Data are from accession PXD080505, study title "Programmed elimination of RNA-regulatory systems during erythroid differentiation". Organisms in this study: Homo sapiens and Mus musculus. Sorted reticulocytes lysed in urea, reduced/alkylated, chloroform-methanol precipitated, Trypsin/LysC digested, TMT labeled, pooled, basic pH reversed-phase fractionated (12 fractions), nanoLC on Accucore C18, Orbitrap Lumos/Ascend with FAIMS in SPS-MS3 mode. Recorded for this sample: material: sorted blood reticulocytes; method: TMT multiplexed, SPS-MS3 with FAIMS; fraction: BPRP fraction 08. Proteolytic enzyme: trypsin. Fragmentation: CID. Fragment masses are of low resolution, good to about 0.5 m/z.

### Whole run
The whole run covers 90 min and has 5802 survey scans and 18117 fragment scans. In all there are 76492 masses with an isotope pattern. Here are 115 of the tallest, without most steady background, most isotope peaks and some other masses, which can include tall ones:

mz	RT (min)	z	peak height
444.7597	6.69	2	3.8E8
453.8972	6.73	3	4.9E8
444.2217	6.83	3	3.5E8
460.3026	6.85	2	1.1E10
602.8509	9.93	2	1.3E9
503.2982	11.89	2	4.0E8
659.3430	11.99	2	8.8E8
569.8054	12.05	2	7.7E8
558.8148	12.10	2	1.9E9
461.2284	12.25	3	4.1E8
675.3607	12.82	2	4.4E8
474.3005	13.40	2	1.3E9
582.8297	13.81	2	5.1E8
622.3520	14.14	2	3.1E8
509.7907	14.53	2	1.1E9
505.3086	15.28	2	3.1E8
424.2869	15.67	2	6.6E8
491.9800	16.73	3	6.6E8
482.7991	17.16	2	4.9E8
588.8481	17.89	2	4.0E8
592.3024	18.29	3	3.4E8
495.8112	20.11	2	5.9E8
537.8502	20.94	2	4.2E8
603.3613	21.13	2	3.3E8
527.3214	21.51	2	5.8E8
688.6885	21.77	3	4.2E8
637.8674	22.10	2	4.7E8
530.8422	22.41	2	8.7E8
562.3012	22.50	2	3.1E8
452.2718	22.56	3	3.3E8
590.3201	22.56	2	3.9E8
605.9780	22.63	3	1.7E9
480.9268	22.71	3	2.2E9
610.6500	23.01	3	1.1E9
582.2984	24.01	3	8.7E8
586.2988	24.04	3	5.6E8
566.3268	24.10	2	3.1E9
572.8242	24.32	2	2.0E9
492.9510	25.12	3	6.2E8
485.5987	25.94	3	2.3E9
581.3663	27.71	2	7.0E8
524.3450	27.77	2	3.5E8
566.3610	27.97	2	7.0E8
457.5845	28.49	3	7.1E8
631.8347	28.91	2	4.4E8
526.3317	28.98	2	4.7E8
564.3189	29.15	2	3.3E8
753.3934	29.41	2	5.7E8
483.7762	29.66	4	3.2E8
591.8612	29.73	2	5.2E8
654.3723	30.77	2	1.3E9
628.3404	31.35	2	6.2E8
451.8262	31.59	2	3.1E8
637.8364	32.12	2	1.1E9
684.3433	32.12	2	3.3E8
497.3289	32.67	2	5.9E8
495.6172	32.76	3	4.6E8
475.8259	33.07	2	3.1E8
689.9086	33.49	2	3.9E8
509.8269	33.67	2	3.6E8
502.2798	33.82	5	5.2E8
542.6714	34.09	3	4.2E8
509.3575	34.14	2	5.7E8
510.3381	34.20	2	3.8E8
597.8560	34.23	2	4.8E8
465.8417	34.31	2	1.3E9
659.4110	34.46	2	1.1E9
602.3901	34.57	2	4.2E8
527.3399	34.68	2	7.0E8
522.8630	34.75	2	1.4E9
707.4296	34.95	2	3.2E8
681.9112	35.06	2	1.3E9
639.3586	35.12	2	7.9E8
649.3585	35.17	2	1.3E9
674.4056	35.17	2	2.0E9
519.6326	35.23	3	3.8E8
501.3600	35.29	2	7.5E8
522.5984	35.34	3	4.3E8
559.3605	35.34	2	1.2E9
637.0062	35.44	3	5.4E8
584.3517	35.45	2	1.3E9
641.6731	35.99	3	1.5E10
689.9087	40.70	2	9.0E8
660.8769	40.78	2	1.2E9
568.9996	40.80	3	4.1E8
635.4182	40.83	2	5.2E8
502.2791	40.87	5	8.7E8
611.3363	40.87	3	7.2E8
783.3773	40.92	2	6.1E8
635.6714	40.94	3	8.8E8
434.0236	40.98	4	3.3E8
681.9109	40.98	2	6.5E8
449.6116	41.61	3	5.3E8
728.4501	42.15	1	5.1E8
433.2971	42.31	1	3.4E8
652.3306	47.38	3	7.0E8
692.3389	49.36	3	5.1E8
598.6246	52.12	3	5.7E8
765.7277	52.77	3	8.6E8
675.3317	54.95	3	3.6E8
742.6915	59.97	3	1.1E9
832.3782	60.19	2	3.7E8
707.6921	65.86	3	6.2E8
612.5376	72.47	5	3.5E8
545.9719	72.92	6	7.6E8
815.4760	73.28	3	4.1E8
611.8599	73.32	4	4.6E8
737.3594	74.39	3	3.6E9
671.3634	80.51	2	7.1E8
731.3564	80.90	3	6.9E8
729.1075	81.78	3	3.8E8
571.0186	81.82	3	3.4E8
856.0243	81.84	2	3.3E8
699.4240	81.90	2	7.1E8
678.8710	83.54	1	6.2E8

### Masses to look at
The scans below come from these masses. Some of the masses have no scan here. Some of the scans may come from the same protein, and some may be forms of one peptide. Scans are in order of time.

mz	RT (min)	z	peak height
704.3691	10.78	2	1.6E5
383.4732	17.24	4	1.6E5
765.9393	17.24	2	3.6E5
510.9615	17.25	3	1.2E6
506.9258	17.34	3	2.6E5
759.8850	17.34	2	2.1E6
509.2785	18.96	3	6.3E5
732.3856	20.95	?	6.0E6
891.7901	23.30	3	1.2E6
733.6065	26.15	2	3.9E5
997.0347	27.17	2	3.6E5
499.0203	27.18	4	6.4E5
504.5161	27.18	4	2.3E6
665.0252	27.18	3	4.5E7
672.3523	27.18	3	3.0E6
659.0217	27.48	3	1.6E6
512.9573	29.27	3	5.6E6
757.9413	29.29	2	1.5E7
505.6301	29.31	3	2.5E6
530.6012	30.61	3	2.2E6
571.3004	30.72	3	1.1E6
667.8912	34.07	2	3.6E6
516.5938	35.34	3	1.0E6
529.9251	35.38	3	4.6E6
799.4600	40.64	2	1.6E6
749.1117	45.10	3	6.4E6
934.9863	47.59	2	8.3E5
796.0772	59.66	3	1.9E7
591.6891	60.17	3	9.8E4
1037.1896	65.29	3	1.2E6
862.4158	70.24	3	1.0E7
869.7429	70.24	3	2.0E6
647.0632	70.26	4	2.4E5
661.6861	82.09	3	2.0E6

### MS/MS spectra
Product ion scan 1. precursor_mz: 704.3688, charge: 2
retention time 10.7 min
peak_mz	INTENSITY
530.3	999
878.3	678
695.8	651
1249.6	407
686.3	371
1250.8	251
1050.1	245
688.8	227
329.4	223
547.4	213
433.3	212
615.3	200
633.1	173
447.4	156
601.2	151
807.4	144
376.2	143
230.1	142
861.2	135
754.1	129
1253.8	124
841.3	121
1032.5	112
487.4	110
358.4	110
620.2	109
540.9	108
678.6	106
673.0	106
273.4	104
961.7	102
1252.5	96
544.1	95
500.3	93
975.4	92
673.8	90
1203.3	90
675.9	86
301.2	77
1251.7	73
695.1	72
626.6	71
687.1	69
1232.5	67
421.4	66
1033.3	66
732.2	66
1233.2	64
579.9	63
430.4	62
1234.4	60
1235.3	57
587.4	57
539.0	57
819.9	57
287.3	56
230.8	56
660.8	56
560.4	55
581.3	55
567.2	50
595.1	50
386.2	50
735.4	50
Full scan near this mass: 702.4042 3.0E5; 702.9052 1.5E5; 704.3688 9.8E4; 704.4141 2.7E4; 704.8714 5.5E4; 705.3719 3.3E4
Leading candidate: (+229.16)-GAGDAMENGK(+229.16)
Assignment confidence: confident
From: Atlastin-3 (Atl3, Q91YH5)
Fragment annotation: 376.2: y1 | 433.3: y2 | 547.4: y3 | 807.4: y5 | 878.3: y6 | 287.3: b1 | 530.3: b4 | 601.2: b5 | 732.2: b6 | 975.4: b8 | 1032.5: b9 | 358.4: b2 or y1-H2O

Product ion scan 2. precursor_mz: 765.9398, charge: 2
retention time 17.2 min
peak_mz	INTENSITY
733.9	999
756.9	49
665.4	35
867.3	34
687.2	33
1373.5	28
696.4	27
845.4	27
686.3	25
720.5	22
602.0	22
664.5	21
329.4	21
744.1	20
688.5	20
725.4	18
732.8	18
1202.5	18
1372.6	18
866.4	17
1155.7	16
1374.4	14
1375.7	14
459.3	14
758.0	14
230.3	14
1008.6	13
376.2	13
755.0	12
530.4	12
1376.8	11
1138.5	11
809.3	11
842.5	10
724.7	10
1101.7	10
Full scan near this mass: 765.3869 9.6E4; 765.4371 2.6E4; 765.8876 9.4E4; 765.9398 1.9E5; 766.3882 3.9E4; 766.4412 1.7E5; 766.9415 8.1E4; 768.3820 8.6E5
Leading candidate: (+229.16)-VTHELQAM(+15.99)K(+229.16)
Assignment confidence: probable
From: 26S proteasome regulatory subunit 6A (Psmc3, O88685)
Fragment annotation: 602.0: y8(2+) | 329.4: b1 | 696.4: b4 | 1008.6: b7 | 756.9: prec-H2O(2+)

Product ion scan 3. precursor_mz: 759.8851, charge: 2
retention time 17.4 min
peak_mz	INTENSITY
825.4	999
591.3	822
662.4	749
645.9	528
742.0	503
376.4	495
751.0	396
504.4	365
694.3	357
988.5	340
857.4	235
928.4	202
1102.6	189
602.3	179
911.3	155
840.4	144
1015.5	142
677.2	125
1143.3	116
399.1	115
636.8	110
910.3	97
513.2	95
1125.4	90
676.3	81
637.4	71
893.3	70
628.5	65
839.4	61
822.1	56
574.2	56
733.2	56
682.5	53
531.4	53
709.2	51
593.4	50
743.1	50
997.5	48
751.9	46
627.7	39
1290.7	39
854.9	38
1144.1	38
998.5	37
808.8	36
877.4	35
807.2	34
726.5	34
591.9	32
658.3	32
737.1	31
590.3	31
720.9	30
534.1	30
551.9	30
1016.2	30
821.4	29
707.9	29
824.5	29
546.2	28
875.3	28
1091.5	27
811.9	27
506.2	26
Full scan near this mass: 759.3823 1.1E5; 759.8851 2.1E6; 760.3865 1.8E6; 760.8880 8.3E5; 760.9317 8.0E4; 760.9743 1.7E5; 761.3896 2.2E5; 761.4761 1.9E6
Leading candidate: DISTNYYASQK(+229.16)
Assignment confidence: confident
From: Endoplasmin (Hsp90b1, P08113)
Fragment annotation: 376.4: y1 | 504.4: y2 | 591.3: y3 | 662.4: y4 | 825.4: y5 | 988.5: y6 | 1102.6: y7 | 551.9: y7(2+) | 602.3: y8(2+) | 1290.7: y9 | 645.9: y9(2+) | 531.4: b5 | 694.3: b6 | 857.4: b7 | 928.4: b8 | 1015.5: b9 | 636.8: y9-H2O(2+) | 399.1: b4-H2O | 513.2: b5-H2O | 676.3: b6-H2O | 839.4: b7-H2O | 840.4: b7-NH3 | 910.3: b8-H2O | 997.5: b9-H2O | 1125.4: b10-H2O | 751.0: prec-H2O(2+)

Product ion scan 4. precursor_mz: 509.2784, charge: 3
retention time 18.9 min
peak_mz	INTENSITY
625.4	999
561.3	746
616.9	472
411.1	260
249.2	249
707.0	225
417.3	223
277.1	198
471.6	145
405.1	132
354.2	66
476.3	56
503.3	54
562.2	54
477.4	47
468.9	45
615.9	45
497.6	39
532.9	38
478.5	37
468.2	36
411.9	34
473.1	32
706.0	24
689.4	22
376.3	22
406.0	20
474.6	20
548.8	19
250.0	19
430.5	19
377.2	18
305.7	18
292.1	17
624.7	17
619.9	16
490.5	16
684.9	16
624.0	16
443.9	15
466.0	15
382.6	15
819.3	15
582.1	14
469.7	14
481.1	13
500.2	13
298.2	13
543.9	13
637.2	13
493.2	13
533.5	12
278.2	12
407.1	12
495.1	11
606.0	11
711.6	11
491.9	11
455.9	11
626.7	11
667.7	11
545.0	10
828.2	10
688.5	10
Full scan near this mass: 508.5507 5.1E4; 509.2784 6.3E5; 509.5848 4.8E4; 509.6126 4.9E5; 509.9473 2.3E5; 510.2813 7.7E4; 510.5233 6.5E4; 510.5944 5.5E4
Leading candidate: IYQGEDLPHPK(+229.16)
Assignment confidence: confident
From: Atlastin-3 (Atl3, Q91YH5)
Fragment annotation: 376.3: y1 | 473.1: y2 | 468.2: y6(2+) | 532.9: y7(2+) | 561.3: y8(2+) | 625.4: y9(2+) | 417.3: y9(3+) | 707.0: y10(2+) | 471.6: y10(3+) | 277.1: b2 | 405.1: b3 | 706.0: b6 | 411.1: y5(2+) or y9-H2O(3+) | 503.3: prec-H2O(3+) | 406.0: b3 isotope

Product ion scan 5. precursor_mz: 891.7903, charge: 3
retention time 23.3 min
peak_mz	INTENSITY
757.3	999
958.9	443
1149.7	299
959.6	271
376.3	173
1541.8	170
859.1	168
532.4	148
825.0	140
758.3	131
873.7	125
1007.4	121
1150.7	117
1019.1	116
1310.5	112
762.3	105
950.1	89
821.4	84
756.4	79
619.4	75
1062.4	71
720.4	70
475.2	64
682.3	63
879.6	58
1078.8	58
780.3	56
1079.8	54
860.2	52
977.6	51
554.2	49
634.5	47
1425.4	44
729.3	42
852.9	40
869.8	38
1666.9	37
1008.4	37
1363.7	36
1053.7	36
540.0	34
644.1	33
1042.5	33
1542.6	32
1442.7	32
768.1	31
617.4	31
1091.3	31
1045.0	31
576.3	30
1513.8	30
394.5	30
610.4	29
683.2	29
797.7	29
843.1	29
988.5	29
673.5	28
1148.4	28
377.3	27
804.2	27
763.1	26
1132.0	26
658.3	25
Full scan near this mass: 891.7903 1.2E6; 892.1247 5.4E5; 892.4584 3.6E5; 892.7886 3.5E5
Leading candidate: (+229.16)-GEQGGVPPQAC(+57.02)PSTAGETTSGVK(+229.16)
Assignment confidence: confident
From: Translation initiation factor eIF2B subunit delta (Eif2b4, Q61749)
Fragment annotation: 376.3: y1 | 475.2: y2 | 532.4: y3 | 619.4: y4 | 720.4: y5 | 821.4: y6 | 1007.4: y8 | 1363.7: y12 | 682.3: y12(2+) | 762.3: y13(2+) | 797.7: y14(2+) | 958.9: y17(2+) | 658.3: b5 | 757.3: b6 | 1310.5: b11 | 1666.9: b15 | 977.6: b18(2+) | 1149.7: b22(2+) | 950.1: y17-H2O(2+) | 825.0: b15-H2O(2+) | 1019.1: b19-H2O(2+) | 377.3: y1 isotope | 758.3: b6 isotope

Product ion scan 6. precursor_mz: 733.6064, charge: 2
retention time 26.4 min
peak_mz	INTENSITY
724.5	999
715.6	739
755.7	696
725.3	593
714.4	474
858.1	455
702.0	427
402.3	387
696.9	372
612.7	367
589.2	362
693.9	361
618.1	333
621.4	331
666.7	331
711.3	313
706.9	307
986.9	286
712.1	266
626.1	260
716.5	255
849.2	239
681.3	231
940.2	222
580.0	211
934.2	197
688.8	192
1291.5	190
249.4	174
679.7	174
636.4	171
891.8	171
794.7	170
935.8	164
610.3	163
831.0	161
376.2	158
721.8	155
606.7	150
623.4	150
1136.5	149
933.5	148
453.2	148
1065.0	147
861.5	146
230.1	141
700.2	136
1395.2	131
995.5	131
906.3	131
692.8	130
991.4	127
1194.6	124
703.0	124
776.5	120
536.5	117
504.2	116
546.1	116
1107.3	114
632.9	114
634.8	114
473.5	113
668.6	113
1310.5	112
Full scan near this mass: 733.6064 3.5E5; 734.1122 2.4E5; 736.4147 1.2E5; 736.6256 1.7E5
Leading candidate: unknown

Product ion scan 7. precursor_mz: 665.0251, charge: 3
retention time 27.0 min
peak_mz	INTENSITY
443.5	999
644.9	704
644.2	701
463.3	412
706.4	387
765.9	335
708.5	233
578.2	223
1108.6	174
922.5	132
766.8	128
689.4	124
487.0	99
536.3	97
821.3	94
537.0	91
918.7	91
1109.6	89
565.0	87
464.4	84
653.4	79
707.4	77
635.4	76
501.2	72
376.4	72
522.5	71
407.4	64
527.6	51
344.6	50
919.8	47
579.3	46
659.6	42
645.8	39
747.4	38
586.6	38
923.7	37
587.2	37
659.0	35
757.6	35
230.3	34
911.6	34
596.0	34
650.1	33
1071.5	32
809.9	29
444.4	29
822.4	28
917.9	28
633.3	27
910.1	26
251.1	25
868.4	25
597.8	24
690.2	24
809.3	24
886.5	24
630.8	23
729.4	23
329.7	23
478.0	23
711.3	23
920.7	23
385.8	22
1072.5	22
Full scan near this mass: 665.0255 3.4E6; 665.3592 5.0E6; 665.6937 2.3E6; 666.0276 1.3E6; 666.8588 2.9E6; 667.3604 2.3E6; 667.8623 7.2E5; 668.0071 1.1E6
Leading candidate: (+229.16)-RDGVLDSVTDQDSK(+229.16)
Assignment confidence: confident
Fragment annotation: 376.4: y1 | 463.3: y2 | 578.2: y3 | 706.4: y4 | 821.3: y5 | 922.5: y6 | 1108.6: y8 | 251.1: b2(2+) | 443.5: b6(2+) | 487.0: b7(2+) | 1071.5: b8 | 536.3: b8(2+) | 644.2: b10(2+) | 708.5: b11(2+) | 765.9: b12(2+) | 689.4: y4-NH3 | 464.4: y2 isotope | 579.3: y3 isotope | 690.2: y4-NH3 isotope | 707.4: y4 isotope | 822.4: y5 isotope | 1072.5: b8 isotope | 1109.6: y8 isotope

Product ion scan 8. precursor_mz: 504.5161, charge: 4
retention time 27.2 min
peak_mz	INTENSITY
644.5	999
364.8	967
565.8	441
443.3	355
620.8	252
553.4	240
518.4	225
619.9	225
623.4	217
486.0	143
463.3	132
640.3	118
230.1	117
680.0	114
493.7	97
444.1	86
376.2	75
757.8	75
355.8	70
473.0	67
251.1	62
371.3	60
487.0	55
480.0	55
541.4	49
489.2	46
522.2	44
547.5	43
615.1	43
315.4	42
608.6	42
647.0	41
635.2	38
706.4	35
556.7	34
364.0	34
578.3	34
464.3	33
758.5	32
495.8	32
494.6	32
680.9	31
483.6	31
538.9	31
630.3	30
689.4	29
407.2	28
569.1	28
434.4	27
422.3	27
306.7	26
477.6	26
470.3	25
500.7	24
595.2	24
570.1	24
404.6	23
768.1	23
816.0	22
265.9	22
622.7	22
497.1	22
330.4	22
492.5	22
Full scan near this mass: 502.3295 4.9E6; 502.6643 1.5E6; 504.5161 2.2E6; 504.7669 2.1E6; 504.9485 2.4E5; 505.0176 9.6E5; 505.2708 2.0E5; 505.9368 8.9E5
Compared with scan 7, the neutral mass is about 21.98 Da heavier. The peaks in common include scan 7's b6(2+), b10(2+), y1 and y2.
Leading candidate: (+229.16)-RDGVLDSVTDQDSK(+229.16), carrying a sodium ion in place of a proton (+21.982 Da) at an undetermined site
Assignment confidence: probable
Fragment annotation: 376.2: y1 | 463.3: y2 | 364.8: y4(2+) | 565.8: y8(2+) | 623.4: y9(2+) | 680.0: y10(2+) | 443.3: b6(2+) | 644.5: b10(2+) | 640.3: b4-NH3 | 464.3: y2 isotope

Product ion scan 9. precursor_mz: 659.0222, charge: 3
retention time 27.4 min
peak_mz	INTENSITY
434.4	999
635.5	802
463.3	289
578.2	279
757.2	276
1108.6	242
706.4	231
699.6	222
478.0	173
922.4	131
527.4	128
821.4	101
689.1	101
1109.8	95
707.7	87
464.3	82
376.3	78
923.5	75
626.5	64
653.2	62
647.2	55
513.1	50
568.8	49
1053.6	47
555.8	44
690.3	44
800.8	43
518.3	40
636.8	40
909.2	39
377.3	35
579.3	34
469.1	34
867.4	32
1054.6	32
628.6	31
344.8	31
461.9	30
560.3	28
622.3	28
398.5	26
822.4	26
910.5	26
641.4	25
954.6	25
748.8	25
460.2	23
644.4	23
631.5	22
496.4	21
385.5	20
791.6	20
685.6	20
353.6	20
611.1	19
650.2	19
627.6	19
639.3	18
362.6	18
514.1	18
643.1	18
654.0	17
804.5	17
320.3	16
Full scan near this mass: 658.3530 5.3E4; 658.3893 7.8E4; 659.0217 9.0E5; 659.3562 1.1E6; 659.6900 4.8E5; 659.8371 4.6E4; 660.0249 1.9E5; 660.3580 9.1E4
Compared with scan 7, this peptide measures about 18.01 Da lighter. Recurring here: scan 7's y1, y2, y4, y5, y6 and y8. Shifted by that mass, divided by the ion's charge: that scan's b6(2+) to 434.4, b7(2+) to 478.0, b8 to 1053.6, b8(2+) to 527.4, b10(2+) to 635.5.
Leading candidate: (+229.16)-RD(-18.01)GVLDSVTDQDSK(+229.16)
Assignment confidence: likely
Could also be: (+229.16)-RDGVLD(-18.01)SVTDQDSK(+229.16) - unlikely
Fragment annotation (first sequence): 376.3: y1 | 463.3: y2 | 706.4: y4 | 821.4: y5 | 922.4: y6 | 1108.6: y8 | 639.3: b4 | 867.4: b6 | 434.4: b6(2+) | 954.6: b7 | 478.0: b7(2+) | 1053.6: b8 | 527.4: b8(2+) | 635.5: b10(2+) | 699.6: b11(2+) | 757.2: b12(2+) | 560.3: y3-H2O | 622.3: b4-NH3 | 578.2: b9(2+) or y3 | 464.3: y2 isotope | 822.4: y5 isotope | 923.5: y6 isotope | 1054.6: b8 isotope | 1109.8: y8 isotope

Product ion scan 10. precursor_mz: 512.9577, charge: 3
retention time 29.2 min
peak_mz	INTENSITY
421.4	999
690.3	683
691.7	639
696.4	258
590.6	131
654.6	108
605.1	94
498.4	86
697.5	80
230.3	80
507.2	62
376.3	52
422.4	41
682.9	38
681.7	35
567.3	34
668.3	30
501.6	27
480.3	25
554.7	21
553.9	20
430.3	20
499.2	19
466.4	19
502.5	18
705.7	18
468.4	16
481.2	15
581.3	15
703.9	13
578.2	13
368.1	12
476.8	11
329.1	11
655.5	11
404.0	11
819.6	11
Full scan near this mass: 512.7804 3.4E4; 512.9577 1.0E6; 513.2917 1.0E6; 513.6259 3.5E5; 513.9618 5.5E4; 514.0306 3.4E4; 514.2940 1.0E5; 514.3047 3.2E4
Leading candidate: (+229.16)-VTHELQAMK(+229.16) plus a sodium ion in place of a proton (+21.982 Da), site not determined
Assignment confidence: possible
From: 26S proteasome regulatory subunit 6A (Psmc3, O88685), if the peptide is right
Fragment annotation: 376.3: y1 | 605.1: y8(2+) | 567.3: b3 | 480.3: b6(2+)

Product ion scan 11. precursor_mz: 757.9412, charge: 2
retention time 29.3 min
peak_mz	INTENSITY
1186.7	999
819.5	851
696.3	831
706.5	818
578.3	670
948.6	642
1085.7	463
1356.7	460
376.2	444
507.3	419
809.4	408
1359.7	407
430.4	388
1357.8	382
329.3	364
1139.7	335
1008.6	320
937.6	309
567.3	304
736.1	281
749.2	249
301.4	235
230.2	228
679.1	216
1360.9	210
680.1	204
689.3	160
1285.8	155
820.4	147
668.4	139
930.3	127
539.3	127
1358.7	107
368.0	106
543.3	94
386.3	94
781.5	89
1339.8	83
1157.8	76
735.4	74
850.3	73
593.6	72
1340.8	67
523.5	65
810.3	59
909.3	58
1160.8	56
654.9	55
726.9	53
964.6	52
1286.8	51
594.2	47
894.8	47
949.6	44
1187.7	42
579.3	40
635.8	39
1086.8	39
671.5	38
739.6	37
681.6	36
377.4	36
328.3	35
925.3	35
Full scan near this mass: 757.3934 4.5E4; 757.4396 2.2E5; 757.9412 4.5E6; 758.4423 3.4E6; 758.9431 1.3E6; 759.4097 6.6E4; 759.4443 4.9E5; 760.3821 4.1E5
Relative to scan 2, the neutral mass is about 16.00 Da lighter. Recurring here: scan 2's b1, b4 and b7.
Leading candidate: (+229.16)-VTHELQAMK(+229.16)
Assignment confidence: confident
From: 26S proteasome regulatory subunit 6A (Psmc3, O88685)
Fragment annotation: 376.2: y1 | 507.3: y2 | 578.3: y3 | 706.5: y4 | 819.5: y5 | 948.6: y6 | 1085.7: y7 | 543.3: y7(2+) | 1186.7: y8 | 329.3: b1 | 430.4: b2 | 567.3: b3 | 696.3: b4 | 809.4: b5 | 937.6: b6 | 1008.6: b7 | 1139.7: b8 | 689.3: y4-NH3 | 301.4: a1 | 539.3: a3 | 668.4: a4 | 781.5: a5 | 749.2: prec-H2O(2+) | 377.4: y1 isotope | 579.3: y3 isotope | 810.3: b5 isotope | 820.4: y5 isotope | 949.6: y6 isotope | 1086.8: y7 isotope | 1187.7: y8 isotope

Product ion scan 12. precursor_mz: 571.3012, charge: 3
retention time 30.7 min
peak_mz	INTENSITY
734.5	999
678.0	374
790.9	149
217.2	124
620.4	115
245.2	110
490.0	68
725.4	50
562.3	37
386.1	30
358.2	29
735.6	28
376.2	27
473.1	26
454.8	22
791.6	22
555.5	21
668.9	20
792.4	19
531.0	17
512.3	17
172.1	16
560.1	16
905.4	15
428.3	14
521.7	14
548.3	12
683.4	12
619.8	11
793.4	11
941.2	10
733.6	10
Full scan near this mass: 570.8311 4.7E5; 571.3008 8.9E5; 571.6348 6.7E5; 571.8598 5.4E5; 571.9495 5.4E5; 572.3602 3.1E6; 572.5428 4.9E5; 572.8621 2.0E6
Leading candidate: MLLDSEDHPGQLK(+229.16)
Assignment confidence: confident
From: Pyrroline-5-carboxylate reductase 2 (Pycr2, Q922Q4)
Fragment annotation: 376.2: y1 | 386.1: y5(2+) | 454.8: y6(2+) | 620.4: y9(2+) | 678.0: y10(2+) | 734.5: y11(2+) | 490.0: y11(3+) | 790.9: y12(2+) | 473.1: b4 | 725.4: y11-H2O(2+) | 217.2: a2 | 245.2: b2 or y2(2+)

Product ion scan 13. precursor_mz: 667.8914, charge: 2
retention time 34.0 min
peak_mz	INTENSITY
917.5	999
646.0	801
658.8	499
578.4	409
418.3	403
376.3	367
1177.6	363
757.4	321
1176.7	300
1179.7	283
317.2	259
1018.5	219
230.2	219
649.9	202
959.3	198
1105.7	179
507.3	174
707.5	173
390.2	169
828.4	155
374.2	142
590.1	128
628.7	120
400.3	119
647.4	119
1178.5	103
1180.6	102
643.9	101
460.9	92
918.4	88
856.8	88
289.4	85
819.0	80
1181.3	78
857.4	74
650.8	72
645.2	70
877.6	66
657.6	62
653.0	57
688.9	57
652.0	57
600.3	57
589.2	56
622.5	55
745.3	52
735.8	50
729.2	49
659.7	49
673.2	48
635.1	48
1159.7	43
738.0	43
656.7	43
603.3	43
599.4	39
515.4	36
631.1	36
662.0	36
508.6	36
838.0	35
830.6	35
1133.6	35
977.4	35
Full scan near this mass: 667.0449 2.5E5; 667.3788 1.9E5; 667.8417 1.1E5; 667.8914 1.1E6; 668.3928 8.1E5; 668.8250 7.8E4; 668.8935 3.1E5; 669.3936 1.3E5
Leading candidate: (+229.16)-STPLEAMK(+229.16)
Assignment confidence: confident
From: Methanethiol oxidase (Selenbp1, P17563)
Fragment annotation: 376.3: y1 | 507.3: y2 | 578.4: y3 | 707.5: y4 | 917.5: y6 | 1018.5: y7 | 317.2: b1 | 418.3: b2 | 515.4: b3 | 757.4: b5 | 828.4: b6 | 400.3: b2-H2O | 390.2: a2 | 658.8: prec-H2O(2+) | 918.4: y6 isotope

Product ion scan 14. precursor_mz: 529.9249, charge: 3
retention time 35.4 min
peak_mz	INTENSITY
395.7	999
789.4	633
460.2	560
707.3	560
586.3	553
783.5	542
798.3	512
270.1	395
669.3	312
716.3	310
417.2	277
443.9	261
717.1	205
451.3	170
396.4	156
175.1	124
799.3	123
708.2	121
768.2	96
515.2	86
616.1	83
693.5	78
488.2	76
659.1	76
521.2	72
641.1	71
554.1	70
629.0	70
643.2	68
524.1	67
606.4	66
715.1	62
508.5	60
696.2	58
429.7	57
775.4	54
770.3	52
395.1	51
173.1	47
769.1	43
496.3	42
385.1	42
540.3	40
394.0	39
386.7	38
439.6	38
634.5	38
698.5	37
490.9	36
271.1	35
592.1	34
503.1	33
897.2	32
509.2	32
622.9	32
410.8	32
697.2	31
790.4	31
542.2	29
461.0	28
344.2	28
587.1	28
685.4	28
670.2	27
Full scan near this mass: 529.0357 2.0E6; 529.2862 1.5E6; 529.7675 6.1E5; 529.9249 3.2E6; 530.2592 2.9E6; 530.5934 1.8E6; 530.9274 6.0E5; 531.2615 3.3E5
Leading candidate: unassigned

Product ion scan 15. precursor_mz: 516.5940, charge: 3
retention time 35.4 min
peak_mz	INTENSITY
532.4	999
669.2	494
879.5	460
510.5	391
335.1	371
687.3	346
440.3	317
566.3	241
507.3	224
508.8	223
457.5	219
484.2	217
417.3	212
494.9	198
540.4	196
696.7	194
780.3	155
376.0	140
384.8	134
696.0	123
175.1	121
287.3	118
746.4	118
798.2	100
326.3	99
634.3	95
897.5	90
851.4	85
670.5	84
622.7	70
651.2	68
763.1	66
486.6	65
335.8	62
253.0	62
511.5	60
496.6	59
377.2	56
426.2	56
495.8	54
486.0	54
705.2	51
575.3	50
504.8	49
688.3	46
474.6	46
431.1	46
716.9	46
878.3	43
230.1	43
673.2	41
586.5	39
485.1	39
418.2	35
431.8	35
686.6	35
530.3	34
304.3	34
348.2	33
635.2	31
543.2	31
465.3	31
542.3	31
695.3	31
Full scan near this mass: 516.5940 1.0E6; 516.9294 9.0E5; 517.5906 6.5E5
Leading candidate: (+229.16)-FYE(-18.01)EVHDLER
Assignment confidence: probable
From: Nucleosome assembly protein 1-like 1 (Nap1l1, P28656) (or a close relative)
Fragment annotation: 175.1: y1 | 304.3: y2 | 417.3: y3 | 532.4: y4 | 669.2: y5 | 335.1: y5(2+) | 384.8: y6(2+) | 897.5: y7 | 504.8: y8(2+) | 586.5: y9(2+) | 540.4: b2 | 780.3: b4 | 879.5: b5 | 440.3: b5(2+) | 508.8: b6(2+) | 566.3: b7(2+) | 687.3: b9(2+) | 287.3: y2-NH3 | 326.3: y5-H2O(2+) or b3(2+) | 510.5: prec-H2O(3+) | 418.2: y3 isotope

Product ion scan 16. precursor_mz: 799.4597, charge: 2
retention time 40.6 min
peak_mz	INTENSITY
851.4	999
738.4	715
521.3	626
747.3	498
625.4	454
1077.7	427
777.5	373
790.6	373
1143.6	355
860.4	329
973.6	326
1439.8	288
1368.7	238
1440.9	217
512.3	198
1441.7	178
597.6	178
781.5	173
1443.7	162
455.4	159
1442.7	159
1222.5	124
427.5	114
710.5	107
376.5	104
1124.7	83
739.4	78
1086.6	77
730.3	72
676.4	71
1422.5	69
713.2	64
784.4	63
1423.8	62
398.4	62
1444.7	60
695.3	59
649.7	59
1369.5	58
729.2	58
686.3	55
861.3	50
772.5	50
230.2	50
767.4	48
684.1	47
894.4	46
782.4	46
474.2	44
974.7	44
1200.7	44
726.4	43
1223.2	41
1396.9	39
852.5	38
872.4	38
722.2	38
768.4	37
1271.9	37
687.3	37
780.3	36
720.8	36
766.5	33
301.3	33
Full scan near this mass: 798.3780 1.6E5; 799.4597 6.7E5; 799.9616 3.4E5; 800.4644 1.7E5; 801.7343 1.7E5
Leading candidate: (+229.16)-PQGLILPESGTTR
Assignment confidence: confident
From: Docking protein 1 (Dok1, P97465)
Fragment annotation: 521.3: y5 | 747.3: y7 | 860.4: y8 | 973.6: y9 | 1086.6: y10 | 1143.6: y11 | 455.4: b2 | 512.3: b3 | 625.4: b4 | 738.4: b5 | 851.4: b6 | 1077.7: b8 | 1423.8: b12 | 730.3: y7-NH3 | 427.5: a2 | 710.5: a5 | 790.6: prec-H2O(2+) | 739.4: b5 isotope | 852.5: b6 isotope | 861.3: y8 isotope | 974.7: y9 isotope

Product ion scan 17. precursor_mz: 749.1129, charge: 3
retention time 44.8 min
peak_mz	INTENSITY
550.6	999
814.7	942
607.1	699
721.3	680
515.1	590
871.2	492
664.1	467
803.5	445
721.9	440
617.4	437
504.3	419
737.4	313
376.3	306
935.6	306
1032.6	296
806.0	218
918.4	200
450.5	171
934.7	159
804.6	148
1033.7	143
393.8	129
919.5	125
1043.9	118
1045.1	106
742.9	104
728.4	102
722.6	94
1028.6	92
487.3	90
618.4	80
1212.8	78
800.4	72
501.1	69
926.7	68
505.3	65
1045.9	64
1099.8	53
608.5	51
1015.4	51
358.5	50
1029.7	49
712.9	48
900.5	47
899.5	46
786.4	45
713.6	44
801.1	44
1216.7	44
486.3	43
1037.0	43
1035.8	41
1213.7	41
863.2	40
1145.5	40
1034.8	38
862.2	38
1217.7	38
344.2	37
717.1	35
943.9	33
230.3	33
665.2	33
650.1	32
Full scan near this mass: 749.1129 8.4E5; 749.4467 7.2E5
Leading candidate: (+229.16)-SK(+229.16)PESLILDEGELK(+229.16)
Assignment confidence: likely
Could also be: (+229.16)-SK(+229.16)PESLILDEGLEK(+229.16) - unlikely
From: Unconventional myosin-IXa (Myo9a, Q8C170), if the peptide is right
Fragment annotation (first sequence): 376.3: y1 | 1032.6: y7 | 900.5: b4 | 607.1: b7(2+) | 664.1: b8(2+) | 721.3: b9(2+) | 814.7: b11(2+) | 935.6: b13(2+) | 926.7: b13-H2O(2+) | 1033.7: y7 isotope

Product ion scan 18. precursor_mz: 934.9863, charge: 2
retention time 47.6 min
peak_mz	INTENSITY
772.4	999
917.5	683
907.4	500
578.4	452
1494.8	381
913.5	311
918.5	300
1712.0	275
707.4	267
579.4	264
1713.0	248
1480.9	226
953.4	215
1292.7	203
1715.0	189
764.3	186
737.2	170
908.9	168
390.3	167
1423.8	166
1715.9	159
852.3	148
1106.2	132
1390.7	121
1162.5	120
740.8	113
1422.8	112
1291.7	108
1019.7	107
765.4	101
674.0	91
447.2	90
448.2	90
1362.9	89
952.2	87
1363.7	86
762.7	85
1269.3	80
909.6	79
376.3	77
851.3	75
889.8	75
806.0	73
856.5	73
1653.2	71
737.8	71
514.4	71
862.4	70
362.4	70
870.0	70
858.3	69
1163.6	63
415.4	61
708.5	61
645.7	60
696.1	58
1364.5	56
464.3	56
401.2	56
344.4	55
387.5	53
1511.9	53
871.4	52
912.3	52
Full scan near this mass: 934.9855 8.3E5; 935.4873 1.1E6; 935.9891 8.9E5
Relative to scan 13, the neutral mass is about 534.19 Da heavier. Shared peaks include scan 13's y1, y3, y4 and y6. Moved by the same mass: that scan's b1 to 851.3 (b6 here), b5 to 1291.7 (b10 here).
Leading candidate: (+229.16)-C(+57.02)GPGYSTPLEAMK(+229.16)
Assignment confidence: confident
From: Methanethiol oxidase (Selenbp1, P17563)
Fragment annotation: 376.3: y1 | 578.4: y3 | 707.4: y4 | 917.5: y6 | 1422.8: y11 | 390.3: b1 | 447.2: b2 | 764.3: b5 | 851.3: b6 | 1162.5: b9 | 1291.7: b10 | 708.5: y4 isotope | 765.4: b5 isotope | 918.5: y6 isotope | 1163.6: b9 isotope

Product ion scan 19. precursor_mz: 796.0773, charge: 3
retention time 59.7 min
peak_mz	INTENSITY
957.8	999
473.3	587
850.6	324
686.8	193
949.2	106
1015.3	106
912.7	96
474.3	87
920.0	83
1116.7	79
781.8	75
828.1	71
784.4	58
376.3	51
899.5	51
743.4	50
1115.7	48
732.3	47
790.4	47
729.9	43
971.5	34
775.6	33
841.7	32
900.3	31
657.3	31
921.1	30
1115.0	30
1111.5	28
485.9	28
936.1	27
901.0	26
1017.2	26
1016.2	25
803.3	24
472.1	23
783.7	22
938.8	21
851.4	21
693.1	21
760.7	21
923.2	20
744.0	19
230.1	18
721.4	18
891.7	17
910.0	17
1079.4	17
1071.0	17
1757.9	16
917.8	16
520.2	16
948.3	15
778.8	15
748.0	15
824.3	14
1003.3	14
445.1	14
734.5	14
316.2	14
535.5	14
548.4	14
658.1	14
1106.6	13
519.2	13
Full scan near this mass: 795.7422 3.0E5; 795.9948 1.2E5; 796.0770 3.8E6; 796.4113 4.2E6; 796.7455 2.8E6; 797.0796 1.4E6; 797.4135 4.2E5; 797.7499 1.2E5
Leading candidate: (+229.16)-NTGTEAPDYLATVDVDPK(+229.16) plus a sodium ion in place of a proton (+21.982 Da), site not determined
Assignment confidence: probable
From: Methanethiol oxidase (Selenbp1, P17563) (or a close relative)
Fragment annotation: 376.3: y1 | 473.3: y2 | 686.8: y10(2+) | 828.1: y13(2+) | 971.5: y16(2+) | 803.3: b6 | 1015.3: b8 | 781.8: b13(2+) | 850.6: b14(2+) | 957.8: b16(2+) | 1016.2: b8 isotope

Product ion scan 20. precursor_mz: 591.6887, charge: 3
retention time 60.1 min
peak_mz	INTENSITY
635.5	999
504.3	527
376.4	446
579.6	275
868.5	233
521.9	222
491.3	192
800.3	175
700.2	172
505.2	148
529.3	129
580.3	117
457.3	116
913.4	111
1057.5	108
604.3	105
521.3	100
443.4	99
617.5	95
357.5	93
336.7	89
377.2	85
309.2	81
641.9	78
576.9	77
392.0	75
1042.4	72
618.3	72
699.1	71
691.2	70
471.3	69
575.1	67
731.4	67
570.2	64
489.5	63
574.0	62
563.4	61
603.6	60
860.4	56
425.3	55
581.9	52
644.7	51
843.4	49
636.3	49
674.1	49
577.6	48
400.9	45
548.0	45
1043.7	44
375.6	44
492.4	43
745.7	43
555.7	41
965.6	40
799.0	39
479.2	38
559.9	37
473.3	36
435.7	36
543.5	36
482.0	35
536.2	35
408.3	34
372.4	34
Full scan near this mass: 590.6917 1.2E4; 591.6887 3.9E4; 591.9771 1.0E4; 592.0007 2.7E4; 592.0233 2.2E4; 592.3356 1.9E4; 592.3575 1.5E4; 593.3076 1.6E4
Leading candidate: (+229.16)-VLTEQIENLQK(+229.16)
Assignment confidence: confident
From: Unconventional myosin-IXa (Myo9a, Q8C170)
Fragment annotation: 376.4: y1 | 504.3: y2 | 617.5: y3 | 309.2: y3(2+) | 731.4: y4 | 860.4: y5 | 336.7: b4(2+) | 800.3: b5 | 913.4: b6 | 457.3: b6(2+) | 521.9: b7(2+) | 635.5: b9(2+) | 377.2: y1 isotope | 505.2: y2 isotope

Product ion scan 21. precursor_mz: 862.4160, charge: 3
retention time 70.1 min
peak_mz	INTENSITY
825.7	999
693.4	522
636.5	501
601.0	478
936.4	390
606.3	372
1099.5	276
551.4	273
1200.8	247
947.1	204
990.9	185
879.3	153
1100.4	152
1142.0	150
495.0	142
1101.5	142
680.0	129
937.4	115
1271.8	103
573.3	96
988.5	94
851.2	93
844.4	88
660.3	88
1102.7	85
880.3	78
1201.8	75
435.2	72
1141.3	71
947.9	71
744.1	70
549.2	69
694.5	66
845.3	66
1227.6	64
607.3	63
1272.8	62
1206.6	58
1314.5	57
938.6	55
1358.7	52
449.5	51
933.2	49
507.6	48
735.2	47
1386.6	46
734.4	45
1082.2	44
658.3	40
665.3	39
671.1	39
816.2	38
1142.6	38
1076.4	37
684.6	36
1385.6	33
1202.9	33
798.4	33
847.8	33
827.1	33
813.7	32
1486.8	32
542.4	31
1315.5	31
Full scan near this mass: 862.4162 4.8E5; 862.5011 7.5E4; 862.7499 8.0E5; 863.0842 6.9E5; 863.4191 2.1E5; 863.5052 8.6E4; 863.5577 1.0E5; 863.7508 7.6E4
Leading candidate: (+229.16)-LTESPC(+57.02)ALVASQYGWSGNMER
Assignment confidence: confident
From: Endoplasmin (Hsp90b1, P08113)
Fragment annotation: 435.2: y3 | 549.2: y4 | 606.3: y5 | 879.3: y7 | 936.4: y8 | 1099.5: y9 | 1227.6: y10 | 1314.5: y11 | 1385.6: y12 | 573.3: b3 | 660.3: b4 | 988.5: b7 | 495.0: b7(2+) | 551.4: b8(2+) | 1200.8: b9 | 601.0: b9(2+) | 1271.8: b10 | 636.5: b10(2+) | 1358.7: b11 | 680.0: b11(2+) | 1486.8: b12 | 744.1: b12(2+) | 825.7: b13(2+) | 947.1: b15(2+) | 990.9: b16(2+) | 1142.0: b19(2+) | 693.4: y6 or y12(2+) | 607.3: y5 isotope | 880.3: y7 isotope | 937.4: y8 isotope | 1100.4: y9 isotope | 1201.8: b9 isotope | 1272.8: b10 isotope | 1315.5: y11 isotope

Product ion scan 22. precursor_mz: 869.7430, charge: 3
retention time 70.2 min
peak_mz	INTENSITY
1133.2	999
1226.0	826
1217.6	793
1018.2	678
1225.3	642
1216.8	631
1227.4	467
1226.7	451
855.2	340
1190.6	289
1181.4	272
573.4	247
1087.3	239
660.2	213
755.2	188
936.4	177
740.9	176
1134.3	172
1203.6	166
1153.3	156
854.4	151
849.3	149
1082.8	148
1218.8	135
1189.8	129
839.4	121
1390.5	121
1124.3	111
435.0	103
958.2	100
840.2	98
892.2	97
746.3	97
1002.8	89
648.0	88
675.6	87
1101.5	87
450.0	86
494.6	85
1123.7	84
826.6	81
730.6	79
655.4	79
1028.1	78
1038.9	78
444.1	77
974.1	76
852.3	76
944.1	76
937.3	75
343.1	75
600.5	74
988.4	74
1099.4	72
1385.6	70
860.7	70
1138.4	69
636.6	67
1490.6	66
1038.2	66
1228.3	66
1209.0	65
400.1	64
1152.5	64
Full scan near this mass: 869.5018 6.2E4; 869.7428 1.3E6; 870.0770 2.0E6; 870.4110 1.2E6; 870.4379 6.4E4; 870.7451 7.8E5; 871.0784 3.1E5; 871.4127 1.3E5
Leading candidate: unknown

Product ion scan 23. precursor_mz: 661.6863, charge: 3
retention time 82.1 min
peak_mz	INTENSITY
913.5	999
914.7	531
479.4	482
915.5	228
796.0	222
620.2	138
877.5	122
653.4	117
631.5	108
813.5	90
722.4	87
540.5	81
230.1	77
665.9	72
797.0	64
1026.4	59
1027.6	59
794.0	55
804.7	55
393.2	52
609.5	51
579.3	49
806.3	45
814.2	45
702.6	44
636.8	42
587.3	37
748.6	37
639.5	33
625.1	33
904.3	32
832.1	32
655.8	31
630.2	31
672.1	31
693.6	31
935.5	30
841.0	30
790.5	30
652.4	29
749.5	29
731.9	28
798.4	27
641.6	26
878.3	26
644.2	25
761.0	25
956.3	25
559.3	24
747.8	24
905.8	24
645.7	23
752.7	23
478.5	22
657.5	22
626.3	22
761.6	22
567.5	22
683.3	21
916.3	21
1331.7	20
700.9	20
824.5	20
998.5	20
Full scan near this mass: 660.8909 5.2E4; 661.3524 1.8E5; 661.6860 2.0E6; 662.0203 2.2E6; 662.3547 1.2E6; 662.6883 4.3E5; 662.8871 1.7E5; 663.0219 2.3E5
Leading candidate: unknown

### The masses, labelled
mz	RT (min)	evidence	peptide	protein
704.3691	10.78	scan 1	(+229.16)-GAGDAMENGK(+229.16)	Atl3
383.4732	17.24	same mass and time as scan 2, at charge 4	(+229.16)-VTHELQAM(+15.99)K(+229.16)	Psmc3
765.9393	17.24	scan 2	(+229.16)-VTHELQAM(+15.99)K(+229.16)	Psmc3
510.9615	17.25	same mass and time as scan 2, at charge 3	(+229.16)-VTHELQAM(+15.99)K(+229.16)	Psmc3
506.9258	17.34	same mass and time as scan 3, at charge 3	DISTNYYASQK(+229.16)	Hsp90b1
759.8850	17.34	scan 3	DISTNYYASQK(+229.16)	Hsp90b1
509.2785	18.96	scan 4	IYQGEDLPHPK(+229.16)	Atl3
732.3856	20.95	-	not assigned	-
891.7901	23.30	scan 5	(+229.16)-GEQGGVPPQAC(+57.02)PSTAGETTSGVK(+229.16)	Eif2b4
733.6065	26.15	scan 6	not assigned	-
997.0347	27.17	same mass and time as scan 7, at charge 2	(+229.16)-RDGVLDSVTDQDSK(+229.16)	-
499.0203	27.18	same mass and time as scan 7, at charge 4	(+229.16)-RDGVLDSVTDQDSK(+229.16)	-
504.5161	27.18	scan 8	(+229.16)-RDGVLDSVTDQDSK(+229.16), carrying a sodium ion in place of a proton (+21.982 Da) at an undetermined site	-
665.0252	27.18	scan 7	(+229.16)-RDGVLDSVTDQDSK(+229.16)	-
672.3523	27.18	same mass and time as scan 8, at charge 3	(+229.16)-RDGVLDSVTDQDSK(+229.16) with a sodium ion in place of a proton (+21.982 Da) (unlocalised)	-
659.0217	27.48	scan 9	(+229.16)-RD(-18.01)GVLDSVTDQDSK(+229.16) (site uncertain)	-
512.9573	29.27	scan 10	(+229.16)-VTHELQAMK(+229.16) plus a sodium ion in place of a proton (+21.982 Da), site not determined (only a guess)	Psmc3, if the peptide is right
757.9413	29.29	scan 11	(+229.16)-VTHELQAMK(+229.16)	Psmc3
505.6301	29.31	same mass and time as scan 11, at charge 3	(+229.16)-VTHELQAMK(+229.16)	Psmc3
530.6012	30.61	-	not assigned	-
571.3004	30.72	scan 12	MLLDSEDHPGQLK(+229.16)	Pycr2
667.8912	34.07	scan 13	(+229.16)-STPLEAMK(+229.16)	Selenbp1
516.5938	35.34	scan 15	(+229.16)-FYE(-18.01)EVHDLER	Nap1l1 (or a close relative)
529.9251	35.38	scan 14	not assigned	-
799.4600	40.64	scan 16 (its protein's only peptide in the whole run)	(+229.16)-PQGLILPESGTTR	Dok1 (rests on one peptide)
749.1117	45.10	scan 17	(+229.16)-SK(+229.16)PESLILDEGELK(+229.16) (uncertain)	Myo9a, if the peptide is right
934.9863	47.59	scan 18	(+229.16)-C(+57.02)GPGYSTPLEAMK(+229.16)	Selenbp1
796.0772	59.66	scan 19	(+229.16)-NTGTEAPDYLATVDVDPK(+229.16) and a sodium ion in place of a proton (+21.982 Da), position not fixed by the fragments	Selenbp1 (or a close relative)
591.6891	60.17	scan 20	(+229.16)-VLTEQIENLQK(+229.16)	Myo9a
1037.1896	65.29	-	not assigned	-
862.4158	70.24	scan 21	(+229.16)-LTESPC(+57.02)ALVASQYGWSGNMER	Hsp90b1
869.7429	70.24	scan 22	not assigned	-
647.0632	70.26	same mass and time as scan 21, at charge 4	(+229.16)-LTESPC(+57.02)ALVASQYGWSGNMER	Hsp90b1
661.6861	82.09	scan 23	not assigned	-

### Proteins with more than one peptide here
- Scans 1 and 4: 2 peptides of Atlastin-3 (Atl3, Q91YH5). These scans cover residues 14-23 and 331-341 of its 541 residues.
- Scans 3 and 21: 2 peptides of Endoplasmin (Hsp90b1, P08113). These scans cover residues 640-660 and 672-682 of its 802 residues.
- Scans 13, 18 and 19: 3 peptides of Methanethiol oxidase (Selenbp1, P17563). These scans cover residues 8-20 and 35-52 of its 472 residues. 1 of the peptides could also come from a close relative.